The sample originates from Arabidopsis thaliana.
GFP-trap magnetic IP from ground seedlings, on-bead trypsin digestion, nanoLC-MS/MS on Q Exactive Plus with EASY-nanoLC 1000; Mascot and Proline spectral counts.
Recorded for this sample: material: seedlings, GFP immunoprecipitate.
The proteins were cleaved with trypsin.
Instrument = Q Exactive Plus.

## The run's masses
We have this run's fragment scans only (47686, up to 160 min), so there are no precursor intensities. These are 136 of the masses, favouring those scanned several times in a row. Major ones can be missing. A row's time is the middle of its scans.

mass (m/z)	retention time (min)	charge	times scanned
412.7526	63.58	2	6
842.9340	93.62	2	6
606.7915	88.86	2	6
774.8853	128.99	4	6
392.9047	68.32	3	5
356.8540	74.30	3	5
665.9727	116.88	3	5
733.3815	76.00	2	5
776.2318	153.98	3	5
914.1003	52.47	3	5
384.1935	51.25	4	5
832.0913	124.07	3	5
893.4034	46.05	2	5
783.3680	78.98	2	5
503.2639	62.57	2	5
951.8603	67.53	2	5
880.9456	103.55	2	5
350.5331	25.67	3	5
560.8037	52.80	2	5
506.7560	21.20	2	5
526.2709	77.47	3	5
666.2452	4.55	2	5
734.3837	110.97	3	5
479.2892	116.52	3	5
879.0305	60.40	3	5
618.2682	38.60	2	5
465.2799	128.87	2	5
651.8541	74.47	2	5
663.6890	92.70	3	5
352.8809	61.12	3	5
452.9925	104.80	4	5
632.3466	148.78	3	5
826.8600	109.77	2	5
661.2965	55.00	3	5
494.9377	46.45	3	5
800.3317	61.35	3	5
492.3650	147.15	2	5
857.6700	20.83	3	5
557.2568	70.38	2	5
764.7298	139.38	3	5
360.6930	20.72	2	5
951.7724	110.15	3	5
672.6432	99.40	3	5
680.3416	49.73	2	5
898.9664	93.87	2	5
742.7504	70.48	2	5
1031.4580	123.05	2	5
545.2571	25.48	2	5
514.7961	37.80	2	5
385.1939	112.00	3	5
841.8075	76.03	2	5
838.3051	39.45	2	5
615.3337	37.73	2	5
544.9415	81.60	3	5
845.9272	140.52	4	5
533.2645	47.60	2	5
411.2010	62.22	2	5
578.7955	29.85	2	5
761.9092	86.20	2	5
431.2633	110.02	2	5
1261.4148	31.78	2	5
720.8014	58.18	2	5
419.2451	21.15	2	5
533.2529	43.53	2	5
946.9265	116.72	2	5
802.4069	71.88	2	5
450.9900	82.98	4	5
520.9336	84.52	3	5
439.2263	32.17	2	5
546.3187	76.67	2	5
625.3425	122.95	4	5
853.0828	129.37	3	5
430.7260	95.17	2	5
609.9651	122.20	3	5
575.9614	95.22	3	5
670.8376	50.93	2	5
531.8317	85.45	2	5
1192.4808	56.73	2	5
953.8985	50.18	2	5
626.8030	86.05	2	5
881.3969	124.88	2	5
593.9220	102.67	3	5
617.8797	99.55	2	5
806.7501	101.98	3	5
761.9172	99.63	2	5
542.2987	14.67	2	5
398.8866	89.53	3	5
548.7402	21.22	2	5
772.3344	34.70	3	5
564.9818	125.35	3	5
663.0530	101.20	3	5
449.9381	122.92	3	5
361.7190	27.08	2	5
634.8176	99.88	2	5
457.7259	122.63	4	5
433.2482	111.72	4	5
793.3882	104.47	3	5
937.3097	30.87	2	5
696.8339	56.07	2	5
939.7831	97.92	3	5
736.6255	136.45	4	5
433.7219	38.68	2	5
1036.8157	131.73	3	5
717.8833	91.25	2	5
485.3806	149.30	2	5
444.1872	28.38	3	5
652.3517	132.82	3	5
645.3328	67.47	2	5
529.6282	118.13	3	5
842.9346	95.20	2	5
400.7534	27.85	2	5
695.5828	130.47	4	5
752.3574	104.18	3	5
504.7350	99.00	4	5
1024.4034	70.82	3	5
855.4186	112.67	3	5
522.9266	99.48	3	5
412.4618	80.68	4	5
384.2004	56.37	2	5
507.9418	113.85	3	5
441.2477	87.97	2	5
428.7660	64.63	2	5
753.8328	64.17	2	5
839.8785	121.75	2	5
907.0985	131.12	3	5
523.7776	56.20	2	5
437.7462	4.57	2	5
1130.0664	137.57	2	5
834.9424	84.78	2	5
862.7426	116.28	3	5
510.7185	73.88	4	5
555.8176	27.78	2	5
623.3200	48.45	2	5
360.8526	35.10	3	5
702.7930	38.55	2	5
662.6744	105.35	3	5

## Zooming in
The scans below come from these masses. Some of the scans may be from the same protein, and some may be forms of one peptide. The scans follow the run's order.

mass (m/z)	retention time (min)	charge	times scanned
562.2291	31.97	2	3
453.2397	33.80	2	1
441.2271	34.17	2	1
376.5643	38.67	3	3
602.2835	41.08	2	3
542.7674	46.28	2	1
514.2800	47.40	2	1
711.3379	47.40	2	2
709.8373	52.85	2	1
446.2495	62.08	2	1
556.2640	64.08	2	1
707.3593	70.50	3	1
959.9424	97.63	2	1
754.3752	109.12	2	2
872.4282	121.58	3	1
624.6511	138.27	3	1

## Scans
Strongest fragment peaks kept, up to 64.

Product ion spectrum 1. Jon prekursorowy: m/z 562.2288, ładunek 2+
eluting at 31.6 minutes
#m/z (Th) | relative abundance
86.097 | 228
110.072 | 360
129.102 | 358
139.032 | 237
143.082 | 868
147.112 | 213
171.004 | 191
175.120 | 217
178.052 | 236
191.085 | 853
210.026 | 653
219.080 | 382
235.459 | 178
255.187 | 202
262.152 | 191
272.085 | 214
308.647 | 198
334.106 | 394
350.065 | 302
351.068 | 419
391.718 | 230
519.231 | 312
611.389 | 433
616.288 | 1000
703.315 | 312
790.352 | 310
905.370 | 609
Explained peaks:
ion	m/z
y1	175.120
a2	191.085
b2	219.080
y2	262.152
y5++	308.647
b3	334.106
y4	519.231
y5	616.288
y6	703.315
y7	790.352
y8	905.370
Candidates: {"SMDSSPPC[Carbamidomethyl]SR": "99%"}

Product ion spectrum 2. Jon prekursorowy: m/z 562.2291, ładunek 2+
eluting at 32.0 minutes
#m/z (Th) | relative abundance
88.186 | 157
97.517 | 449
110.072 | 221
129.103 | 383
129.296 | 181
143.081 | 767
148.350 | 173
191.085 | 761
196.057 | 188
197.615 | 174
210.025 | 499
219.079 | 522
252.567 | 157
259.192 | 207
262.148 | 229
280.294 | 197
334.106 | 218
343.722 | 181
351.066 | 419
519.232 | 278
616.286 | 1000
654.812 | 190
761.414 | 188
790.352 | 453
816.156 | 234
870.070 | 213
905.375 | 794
The same precursor as scan 1 and at about the same time. Recurring here: scan 1's b2, b3, y2, y4, y5, y7 and y8.
Explained peaks:
ion	m/z
a2	191.085
b2	219.079
y2	262.148
b3	334.106
y4	519.232
y5	616.286
y7	790.352
y8	905.375
Candidates: {"SMDSSPPC[Carbamidomethyl]SR": "99%"}

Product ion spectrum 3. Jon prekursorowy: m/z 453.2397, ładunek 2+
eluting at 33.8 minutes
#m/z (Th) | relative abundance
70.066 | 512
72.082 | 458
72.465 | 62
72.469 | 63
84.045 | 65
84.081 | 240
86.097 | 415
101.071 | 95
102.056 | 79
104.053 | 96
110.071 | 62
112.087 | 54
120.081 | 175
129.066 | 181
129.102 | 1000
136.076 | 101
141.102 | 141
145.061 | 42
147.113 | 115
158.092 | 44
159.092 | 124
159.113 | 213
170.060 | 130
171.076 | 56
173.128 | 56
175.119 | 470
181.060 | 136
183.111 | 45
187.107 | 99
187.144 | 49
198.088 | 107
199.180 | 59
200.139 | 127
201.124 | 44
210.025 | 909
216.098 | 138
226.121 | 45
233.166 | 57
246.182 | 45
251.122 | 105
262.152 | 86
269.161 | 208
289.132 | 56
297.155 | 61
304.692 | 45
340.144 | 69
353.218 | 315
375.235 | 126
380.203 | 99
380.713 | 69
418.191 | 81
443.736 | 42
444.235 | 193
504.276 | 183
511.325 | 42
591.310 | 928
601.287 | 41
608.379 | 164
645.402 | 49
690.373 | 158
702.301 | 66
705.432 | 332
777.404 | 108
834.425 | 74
Explained peaks:
ion	m/z
V immonium	72.082
E-H2O immonium	84.045
L/I immonium	86.097
a2	101.071
E immonium	102.056
R-NH3 immonium	112.087
b2	129.066
y1-NH3	158.092
y1	175.119
b3-H2O	198.088
b3	216.098
y2	262.152
b4-H2O	297.155
y3	375.235
y7-H2O++	380.203
p-H2O++	444.235
y4	504.276
y5	591.310
y6	690.373
y7	777.404
y8	834.425
Candidates: {"AGSVSEISR": "99%"}

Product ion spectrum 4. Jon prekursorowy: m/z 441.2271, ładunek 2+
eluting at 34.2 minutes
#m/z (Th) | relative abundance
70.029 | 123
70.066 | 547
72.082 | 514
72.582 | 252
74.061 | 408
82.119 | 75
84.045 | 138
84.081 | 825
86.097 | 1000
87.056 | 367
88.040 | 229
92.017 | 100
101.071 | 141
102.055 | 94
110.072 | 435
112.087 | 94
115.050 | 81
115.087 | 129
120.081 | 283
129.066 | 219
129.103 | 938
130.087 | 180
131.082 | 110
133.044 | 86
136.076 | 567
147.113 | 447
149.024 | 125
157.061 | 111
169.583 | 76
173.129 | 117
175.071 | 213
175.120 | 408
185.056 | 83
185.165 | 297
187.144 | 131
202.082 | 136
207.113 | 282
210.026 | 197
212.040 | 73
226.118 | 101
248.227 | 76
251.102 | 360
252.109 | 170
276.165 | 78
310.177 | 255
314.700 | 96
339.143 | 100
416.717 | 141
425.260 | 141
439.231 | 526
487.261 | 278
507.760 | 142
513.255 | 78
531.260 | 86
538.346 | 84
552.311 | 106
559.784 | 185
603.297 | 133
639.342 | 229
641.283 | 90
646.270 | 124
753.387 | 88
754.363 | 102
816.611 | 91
Explained peaks:
ion	m/z
T immonium	74.061
L/I immonium	86.097
N immonium	87.056
a2	101.071
R-NH3 immonium	112.087
b2	129.066
Y immonium	136.076
y1	175.120
y2	276.165
y3	439.231
y4	552.311
y5	639.342
y6	753.387
Candidates: {"AGNSIYTR": "99%"}

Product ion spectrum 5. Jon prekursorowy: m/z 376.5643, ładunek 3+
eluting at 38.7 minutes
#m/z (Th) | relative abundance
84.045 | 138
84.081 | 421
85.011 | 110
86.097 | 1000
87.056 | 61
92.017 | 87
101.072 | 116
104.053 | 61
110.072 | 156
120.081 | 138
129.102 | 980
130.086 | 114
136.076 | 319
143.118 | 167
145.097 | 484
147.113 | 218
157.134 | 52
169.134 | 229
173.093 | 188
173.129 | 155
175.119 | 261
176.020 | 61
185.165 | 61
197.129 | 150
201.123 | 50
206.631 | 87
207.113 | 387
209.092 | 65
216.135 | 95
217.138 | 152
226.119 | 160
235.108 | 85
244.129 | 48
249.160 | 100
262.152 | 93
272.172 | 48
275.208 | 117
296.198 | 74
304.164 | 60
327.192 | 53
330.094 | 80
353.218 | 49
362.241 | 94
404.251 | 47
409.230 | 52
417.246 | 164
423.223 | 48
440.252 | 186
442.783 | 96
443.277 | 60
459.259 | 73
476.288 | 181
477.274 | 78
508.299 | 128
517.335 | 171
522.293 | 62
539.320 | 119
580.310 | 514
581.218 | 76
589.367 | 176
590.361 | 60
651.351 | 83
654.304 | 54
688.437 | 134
Explained peaks:
ion	m/z
K-NH3 immonium	84.081
L/I immonium	86.097
N immonium	87.056
y1-H2O	129.102
y1-NH3	130.086
y1	147.113
a2	216.135
b2-H2O	226.119
b2	244.129
y2	275.208
PVV internal	296.198
y3	362.241
b4-NH3	423.223
b4	440.252
y8++	442.783
y4-NH3	459.259
y4	476.288
b5-NH3	522.293
b5	539.320
y5	589.367
y6	688.437
Candidates: {"DKPVVLNSKK": "99%"}

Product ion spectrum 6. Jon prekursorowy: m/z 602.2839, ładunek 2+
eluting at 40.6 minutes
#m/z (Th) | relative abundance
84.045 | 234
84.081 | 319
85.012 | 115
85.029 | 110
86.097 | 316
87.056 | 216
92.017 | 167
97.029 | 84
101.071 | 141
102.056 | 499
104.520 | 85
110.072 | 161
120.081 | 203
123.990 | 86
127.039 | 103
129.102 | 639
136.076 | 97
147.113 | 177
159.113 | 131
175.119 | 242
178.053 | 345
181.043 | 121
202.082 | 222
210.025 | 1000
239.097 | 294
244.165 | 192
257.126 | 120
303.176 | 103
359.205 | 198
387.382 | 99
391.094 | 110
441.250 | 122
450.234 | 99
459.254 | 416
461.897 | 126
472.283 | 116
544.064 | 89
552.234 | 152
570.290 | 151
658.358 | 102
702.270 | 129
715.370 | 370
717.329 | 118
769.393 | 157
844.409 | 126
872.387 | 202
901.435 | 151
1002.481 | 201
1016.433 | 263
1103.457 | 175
Explained peaks:
ion	m/z
E-H2O immonium	84.045
L/I immonium	86.097
N immonium	87.056
E immonium	102.056
y1	175.119
b2	202.082
y3	359.205
y4	472.283
y6	658.358
y7	715.370
y8	844.409
y9	901.435
y10	1002.481
Candidates: {"SNTGEGGELPSR": "99%"}

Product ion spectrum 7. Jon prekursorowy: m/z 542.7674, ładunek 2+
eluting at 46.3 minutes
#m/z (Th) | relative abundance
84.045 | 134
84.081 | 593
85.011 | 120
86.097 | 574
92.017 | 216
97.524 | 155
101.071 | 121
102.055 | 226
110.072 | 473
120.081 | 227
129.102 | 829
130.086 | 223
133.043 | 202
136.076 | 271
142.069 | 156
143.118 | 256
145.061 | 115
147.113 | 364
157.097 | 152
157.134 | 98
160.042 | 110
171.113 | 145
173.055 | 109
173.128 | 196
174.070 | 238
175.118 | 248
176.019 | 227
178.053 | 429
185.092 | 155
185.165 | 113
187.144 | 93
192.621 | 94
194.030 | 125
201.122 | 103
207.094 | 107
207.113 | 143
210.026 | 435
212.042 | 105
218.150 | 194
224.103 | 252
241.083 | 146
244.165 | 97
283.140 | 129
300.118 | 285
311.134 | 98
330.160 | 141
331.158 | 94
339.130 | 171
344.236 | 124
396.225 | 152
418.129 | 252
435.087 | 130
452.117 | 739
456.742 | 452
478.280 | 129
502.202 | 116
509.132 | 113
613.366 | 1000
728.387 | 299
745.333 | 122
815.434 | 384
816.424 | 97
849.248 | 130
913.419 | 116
Explained peaks:
ion	m/z
K-NH3 immonium	84.081
L/I immonium	86.097
y1-H2O	129.102
y1-NH3	130.086
a2	145.061
y1	147.113
b2	173.055
y2-NH3	201.122
y2	218.150
PNA internal	283.140
PSD internal	300.118
b4-H2O	339.130
PNAL internal	396.225
y9++	456.742
y6	613.366
y7	728.387
Candidates: {"DGPSDPNALAK": "99%"}

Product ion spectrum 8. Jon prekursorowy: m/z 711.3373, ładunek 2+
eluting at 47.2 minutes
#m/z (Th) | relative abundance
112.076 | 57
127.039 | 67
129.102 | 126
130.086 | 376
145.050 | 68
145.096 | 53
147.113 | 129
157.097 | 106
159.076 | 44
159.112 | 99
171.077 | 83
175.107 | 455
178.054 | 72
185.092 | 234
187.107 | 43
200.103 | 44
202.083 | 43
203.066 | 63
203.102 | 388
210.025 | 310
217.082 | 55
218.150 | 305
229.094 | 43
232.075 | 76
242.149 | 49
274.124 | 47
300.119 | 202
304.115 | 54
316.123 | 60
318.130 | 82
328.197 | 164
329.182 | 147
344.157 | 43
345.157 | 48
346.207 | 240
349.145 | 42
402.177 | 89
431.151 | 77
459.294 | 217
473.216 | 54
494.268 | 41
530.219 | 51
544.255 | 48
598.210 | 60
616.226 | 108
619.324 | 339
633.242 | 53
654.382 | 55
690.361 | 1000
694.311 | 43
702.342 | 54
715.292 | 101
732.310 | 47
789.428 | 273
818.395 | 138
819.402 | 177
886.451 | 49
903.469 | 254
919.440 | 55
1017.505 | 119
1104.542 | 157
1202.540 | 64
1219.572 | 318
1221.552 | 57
Explained peaks:
ion	m/z
y1-H2O	129.102
y1-NH3	130.086
y1	147.113
a2	175.107
b2-H2O	185.092
QA internal	200.103
SN internal	202.083
DS internal	203.066
b2	203.102
TD internal	217.082
y2	218.150
NN internal	229.094
AC[Carbamidomethyl] internal	232.075
IQ internal	242.149
C[Carbamidomethyl]I internal	274.124
b3-H2O	300.119
TDS internal	304.115
SNN internal	316.123
b3	318.130
y3-H2O	328.197
y3-NH3	329.182
AC[Carbamidomethyl]I internal	345.157
y3	346.207
C[Carbamidomethyl]IQ internal	402.177
DSNN internal	431.151
y4	459.294
AC[Carbamidomethyl]IQ internal	473.216
y10-NH3++	544.255
b6-NH3	616.226
y5	619.324
b6	633.242
y6	690.361
p-H2O++	702.342
b7-NH3	715.292
b7	732.310
y7	789.428
y8-NH3	886.451
y8	903.469
y9	1017.505
y10	1104.542
y11-NH3	1202.540
y11	1219.572
Candidates: {"TTDSNNVAC[Carbamidomethyl]IQAK": "99%"}

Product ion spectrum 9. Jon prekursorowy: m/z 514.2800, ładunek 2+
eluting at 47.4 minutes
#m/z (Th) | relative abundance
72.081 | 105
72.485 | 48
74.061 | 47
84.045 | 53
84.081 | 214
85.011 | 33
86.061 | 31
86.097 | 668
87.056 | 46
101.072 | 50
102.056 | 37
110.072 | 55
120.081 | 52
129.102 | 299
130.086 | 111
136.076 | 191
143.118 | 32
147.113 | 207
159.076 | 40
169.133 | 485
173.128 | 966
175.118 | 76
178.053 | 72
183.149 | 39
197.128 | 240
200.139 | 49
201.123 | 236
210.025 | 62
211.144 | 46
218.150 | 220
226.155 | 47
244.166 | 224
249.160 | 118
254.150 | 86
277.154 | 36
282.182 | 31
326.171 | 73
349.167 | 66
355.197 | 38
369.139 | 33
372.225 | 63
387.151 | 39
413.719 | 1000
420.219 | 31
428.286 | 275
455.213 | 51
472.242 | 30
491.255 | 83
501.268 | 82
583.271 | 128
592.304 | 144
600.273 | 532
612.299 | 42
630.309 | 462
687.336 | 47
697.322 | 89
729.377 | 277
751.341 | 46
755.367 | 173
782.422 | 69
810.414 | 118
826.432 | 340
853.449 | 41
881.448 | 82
Explained peaks:
ion	m/z
V immonium	72.081
E-H2O immonium	84.045
K-NH3 immonium	84.081
L/I immonium	86.097
Q immonium	101.072
E immonium	102.056
y1-H2O	129.102
y1-NH3	130.086
y1	147.113
PV-CO internal	169.133
a2	173.128
LP-CO internal	183.149
PV internal	197.128
b2	201.123
LP internal	211.144
y2-H2O	226.155
y2	244.166
PVE internal	326.171
y3-NH3	355.197
EEQ-H2O internal	369.139
y3	372.225
EEQ internal	387.151
y7++	413.719
PVEE internal	455.213
y4	501.268
PVEEQ internal	583.271
y5-H2O	612.299
y5	630.309
y6	729.377
y7	826.432
Candidates: {"SLPVEEQPK via the M+1 peak": "90%"}
Apparently also in the isolation window: [Acetyl]-ANRTDPLAK (2+), giving y2 218.150, y4 428.286, b5 600.273, b6 697.322, b7 810.414, b8 881.448

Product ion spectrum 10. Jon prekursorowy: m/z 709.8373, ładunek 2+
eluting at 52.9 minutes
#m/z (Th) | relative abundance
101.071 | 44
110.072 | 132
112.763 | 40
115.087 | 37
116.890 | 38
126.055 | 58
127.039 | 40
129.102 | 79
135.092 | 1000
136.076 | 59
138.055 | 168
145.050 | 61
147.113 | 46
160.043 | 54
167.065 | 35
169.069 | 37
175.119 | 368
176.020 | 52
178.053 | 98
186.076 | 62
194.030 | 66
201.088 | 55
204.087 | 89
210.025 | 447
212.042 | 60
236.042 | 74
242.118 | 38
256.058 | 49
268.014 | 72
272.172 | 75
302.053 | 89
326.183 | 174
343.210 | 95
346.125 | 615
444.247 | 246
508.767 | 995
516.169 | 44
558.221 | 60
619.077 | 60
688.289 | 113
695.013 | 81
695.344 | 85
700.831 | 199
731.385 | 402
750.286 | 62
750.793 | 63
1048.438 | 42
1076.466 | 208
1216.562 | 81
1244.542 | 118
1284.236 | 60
Explained peaks:
ion	m/z
Y immonium	136.076
y1	175.119
b2	201.088
y3-NH3	326.183
y3	343.210
y8++	444.247
y9++	508.767
b6	688.289
p-H2O++	700.831
y7	731.385
b10	1076.466
Candidates: {"[Acetyl]-ASSDERPGAYPAR": "80%"}

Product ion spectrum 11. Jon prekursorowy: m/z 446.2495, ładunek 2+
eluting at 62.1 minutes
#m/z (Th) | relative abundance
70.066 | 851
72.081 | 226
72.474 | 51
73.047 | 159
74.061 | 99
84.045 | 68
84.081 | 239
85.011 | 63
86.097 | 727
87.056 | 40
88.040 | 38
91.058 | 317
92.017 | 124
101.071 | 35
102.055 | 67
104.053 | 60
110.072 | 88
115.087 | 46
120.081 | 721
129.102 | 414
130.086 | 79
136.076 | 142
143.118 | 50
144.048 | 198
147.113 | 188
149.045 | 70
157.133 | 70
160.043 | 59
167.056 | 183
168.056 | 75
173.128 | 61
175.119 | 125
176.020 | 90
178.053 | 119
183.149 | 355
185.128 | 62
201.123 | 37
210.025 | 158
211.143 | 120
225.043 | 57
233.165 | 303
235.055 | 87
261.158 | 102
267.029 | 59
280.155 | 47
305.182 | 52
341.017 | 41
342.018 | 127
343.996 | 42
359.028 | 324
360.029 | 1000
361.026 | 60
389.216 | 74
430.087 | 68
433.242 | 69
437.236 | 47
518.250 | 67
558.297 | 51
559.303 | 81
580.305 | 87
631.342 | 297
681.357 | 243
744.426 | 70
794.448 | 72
Explained peaks:
ion	m/z
E-H2O immonium	84.045
K-NH3 immonium	84.081
L/I immonium	86.097
N immonium	87.056
E immonium	102.055
F immonium	120.081
y1-H2O	129.102
y1-NH3	130.086
y1	147.113
y2-NH3	201.123
a2	233.165
b2	261.158
y4	389.216
y5	518.250
y6	631.342
y7	744.426
Candidates: {"FLIENGAK": "99%"}

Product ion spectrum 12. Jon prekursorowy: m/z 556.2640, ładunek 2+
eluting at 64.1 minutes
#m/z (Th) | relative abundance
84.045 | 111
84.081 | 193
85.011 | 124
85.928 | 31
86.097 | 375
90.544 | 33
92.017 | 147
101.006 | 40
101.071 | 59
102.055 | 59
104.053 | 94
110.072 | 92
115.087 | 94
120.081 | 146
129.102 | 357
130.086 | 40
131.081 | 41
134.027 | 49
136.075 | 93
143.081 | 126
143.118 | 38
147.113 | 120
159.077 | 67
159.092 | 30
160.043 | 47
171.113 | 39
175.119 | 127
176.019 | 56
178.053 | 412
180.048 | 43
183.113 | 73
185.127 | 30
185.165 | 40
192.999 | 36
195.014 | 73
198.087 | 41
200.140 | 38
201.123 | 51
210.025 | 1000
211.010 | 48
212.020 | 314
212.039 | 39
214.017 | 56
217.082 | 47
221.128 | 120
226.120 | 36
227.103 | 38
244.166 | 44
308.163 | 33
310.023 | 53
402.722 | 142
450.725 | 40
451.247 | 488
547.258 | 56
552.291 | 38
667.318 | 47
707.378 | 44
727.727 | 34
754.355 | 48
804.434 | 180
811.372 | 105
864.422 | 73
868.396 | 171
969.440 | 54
Explained peaks:
ion	m/z
M immonium	104.053
a2	115.087
F immonium	120.081
b2	143.081
y1	175.119
b3-H2O	226.120
p-H2O++	547.258
y4	552.291
y5	667.318
y6	754.355
y7	811.372
y8	868.396
y9	969.440
Candidates: {"AATGGSDVMFR": "99%"}

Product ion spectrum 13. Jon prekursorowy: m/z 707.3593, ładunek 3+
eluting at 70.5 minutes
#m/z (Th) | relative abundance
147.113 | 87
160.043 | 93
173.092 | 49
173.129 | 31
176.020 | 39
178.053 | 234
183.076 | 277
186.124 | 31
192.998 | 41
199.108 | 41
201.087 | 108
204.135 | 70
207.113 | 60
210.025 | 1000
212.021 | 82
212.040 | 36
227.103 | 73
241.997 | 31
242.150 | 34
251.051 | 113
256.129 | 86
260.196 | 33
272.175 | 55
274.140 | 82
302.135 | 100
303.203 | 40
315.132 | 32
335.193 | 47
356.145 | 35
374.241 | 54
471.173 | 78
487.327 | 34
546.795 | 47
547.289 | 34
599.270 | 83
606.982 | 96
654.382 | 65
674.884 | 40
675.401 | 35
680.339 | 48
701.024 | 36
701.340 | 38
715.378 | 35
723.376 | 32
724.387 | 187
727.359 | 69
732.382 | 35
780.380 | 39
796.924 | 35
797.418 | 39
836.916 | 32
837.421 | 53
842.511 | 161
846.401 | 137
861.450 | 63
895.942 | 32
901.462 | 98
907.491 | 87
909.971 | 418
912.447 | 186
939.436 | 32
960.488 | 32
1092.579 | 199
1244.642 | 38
Explained peaks:
ion	m/z
y1	147.113
a2	173.092
b2-H2O	183.076
b2	201.087
y2	260.196
a3	274.140
b3	302.135
PEE internal	356.145
y3	374.241
PEED internal	471.173
y4	487.327
y10++	546.795
PEEDK internal	599.270
y16+++	606.982
y12++	674.884
PEEDKK internal	727.359
y14++	796.924
y15++	861.450
y16-NH3++	901.462
y16++	909.971
y17++	960.488
y10	1092.579
Candidates: {"[Acetyl]-SATPEEDKKPDQGAHINLK": "99%"}

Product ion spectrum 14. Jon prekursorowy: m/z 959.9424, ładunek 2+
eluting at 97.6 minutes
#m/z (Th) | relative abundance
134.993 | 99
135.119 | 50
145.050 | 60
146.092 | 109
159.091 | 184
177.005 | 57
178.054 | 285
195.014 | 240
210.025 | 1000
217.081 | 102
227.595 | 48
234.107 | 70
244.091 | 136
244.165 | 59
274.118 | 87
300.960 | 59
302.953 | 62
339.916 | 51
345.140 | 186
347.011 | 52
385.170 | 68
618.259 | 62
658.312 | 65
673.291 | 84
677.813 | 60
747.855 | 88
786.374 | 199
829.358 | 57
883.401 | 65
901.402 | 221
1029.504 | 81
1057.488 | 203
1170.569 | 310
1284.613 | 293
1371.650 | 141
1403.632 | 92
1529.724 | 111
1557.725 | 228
Explained peaks: nothing assigned
Candidates: no reliable match

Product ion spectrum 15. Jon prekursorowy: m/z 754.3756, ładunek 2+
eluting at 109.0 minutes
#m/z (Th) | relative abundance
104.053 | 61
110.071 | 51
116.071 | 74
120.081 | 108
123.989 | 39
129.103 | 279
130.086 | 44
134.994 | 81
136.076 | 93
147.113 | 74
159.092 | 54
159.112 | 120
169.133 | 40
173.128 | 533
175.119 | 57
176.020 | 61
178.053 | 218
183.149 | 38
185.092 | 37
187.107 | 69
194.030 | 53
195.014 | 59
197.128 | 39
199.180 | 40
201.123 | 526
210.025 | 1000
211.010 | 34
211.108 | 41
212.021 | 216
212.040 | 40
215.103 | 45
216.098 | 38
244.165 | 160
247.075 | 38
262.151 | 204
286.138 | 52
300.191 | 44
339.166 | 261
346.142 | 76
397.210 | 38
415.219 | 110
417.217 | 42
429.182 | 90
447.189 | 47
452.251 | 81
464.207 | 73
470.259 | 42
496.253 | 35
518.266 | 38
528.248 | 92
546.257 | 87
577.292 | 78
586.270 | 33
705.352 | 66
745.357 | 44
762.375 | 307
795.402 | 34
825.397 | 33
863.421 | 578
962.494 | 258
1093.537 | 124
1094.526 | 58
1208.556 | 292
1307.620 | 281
Explained peaks:
ion	m/z
M immonium	104.053
a2	173.128
y1	175.119
VD-CO internal	187.107
b2	201.123
VD internal	215.103
DM internal	247.075
y2	262.151
b3	300.191
VDM internal	346.142
b4-H2O	397.210
b4	415.219
y4-NH3	447.189
y4	464.207
a5	518.266
b5-H2O	528.248
b5	546.257
y5	577.292
y6	705.352
y7	762.375
y8	863.421
y9	962.494
y10	1093.537
y11	1208.556
y12	1307.620
Candidates: {"TVVDMVTGQLSDSR": "99%"}

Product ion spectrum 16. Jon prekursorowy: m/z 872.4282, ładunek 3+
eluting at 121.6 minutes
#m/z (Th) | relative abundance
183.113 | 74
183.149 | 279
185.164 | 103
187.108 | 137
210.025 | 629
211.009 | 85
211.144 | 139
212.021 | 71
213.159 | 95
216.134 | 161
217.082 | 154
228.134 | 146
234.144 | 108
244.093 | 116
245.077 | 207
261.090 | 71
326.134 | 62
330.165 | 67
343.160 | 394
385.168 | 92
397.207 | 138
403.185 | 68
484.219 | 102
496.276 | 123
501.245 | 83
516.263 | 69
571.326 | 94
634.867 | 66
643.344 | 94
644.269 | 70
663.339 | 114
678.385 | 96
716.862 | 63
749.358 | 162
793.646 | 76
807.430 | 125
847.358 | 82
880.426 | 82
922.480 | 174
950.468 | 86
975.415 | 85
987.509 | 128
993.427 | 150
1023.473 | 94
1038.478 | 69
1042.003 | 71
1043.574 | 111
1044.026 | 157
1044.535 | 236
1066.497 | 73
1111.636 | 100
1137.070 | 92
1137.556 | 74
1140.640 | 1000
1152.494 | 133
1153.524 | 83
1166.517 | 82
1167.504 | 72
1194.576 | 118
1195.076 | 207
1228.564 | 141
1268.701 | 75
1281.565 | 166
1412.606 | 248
Explained peaks:
ion	m/z
b2	228.134
b3-NH3	326.134
b3	343.160
y12++	634.867
y6	663.339
y13++	678.385
y15++	807.430
y17++	922.480
y10	1043.574
y19++	1044.026
y19++ 13C	1044.535
y20++	1137.070
y11	1140.640
y21++	1194.576
y21++ 13C	1195.076
Candidates: {"LNDWNEVMEESKPGPLLTTQSAR": "90%"}

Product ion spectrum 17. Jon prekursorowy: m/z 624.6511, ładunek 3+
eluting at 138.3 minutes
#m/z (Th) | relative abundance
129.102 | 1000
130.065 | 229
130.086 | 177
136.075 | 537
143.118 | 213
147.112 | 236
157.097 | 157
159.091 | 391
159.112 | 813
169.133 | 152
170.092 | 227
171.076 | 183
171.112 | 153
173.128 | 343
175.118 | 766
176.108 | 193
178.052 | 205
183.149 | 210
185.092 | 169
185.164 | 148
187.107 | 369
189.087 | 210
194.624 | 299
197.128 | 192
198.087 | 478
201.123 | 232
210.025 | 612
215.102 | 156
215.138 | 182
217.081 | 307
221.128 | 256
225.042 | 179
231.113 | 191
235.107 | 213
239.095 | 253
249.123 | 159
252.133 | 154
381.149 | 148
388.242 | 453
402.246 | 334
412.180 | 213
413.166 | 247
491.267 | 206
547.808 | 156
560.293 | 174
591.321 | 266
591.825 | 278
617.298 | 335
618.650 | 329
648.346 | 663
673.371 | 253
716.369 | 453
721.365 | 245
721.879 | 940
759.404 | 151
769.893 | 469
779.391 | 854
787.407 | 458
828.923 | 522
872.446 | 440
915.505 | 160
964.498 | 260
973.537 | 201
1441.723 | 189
Explained peaks:
ion	m/z
y1	175.118
y3++	194.624
b2-H2O	198.087
y4++	252.133
y3	388.242
b4-H2O	412.180
b4-NH3	413.166
y8++	491.267
y9++	547.808
y10++	591.321
y10++ 13C	591.825
p-H2O+++	618.650
y11++	648.346
y12++	721.879
y13++	779.391
y14++	828.923
y15++	872.446
y8-NH3	964.498
Candidates: {"QSVDFNSIAFLFDGRR": "99%"}

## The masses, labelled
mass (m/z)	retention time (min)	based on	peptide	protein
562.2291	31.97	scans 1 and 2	SMDSSPPC[Carbamidomethyl]SR	GB210
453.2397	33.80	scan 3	AGSVSEISR	RCF3
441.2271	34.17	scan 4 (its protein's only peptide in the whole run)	AGNSIYTR	F18O14.25 (Q9LN45) (rests on one peptide)
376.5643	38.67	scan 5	DKPVVLNSKK	ECR
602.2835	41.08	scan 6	SNTGEGGELPSR	GLT1
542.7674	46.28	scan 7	DGPSDPNALAK	NAD-ME1
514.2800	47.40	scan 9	SLPVEEQPK via the M+1 peak	PRP8A (or a close relative)
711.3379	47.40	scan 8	TTDSNNVAC[Carbamidomethyl]IQAK	GB210
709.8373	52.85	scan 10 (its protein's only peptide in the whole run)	[Acetyl]-ASSDERPGAYPAR (uncertain)	OBAP2A, if the peptide is right (rests on one peptide)
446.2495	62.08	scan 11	FLIENGAK	At1g56190
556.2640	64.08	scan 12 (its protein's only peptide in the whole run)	AATGGSDVMFR	CGL160 (rests on one peptide)
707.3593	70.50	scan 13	[Acetyl]-SATPEEDKKPDQGAHINLK	SUMO2
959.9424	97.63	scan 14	unknown	-
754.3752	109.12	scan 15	TVVDMVTGQLSDSR	SAP130A
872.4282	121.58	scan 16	LNDWNEVMEESKPGPLLTTQSAR	GLT1
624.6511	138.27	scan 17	QSVDFNSIAFLFDGRR	SUMO2

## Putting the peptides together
- Scans 1, 2 and 8: 2 peptides of Nuclear pore complex protein GP210 (GB210, F4KHD8). These scans cover residues 622-631 and 1405-1417 of its 1923 residues.
- Scans 6 and 16: 2 peptides of Glutamate synthase 1 [NADH], chloroplastic (GLT1, Q9LV03). These scans cover residues 1042-1053 and 1722-1744 of its 2208 residues.
- Scans 13 and 17: 2 peptides of Small ubiquitin-related modifier 2 (SUMO2, Q9FLP6). These scans cover residues 2-20 and 50-65 of its 103 residues.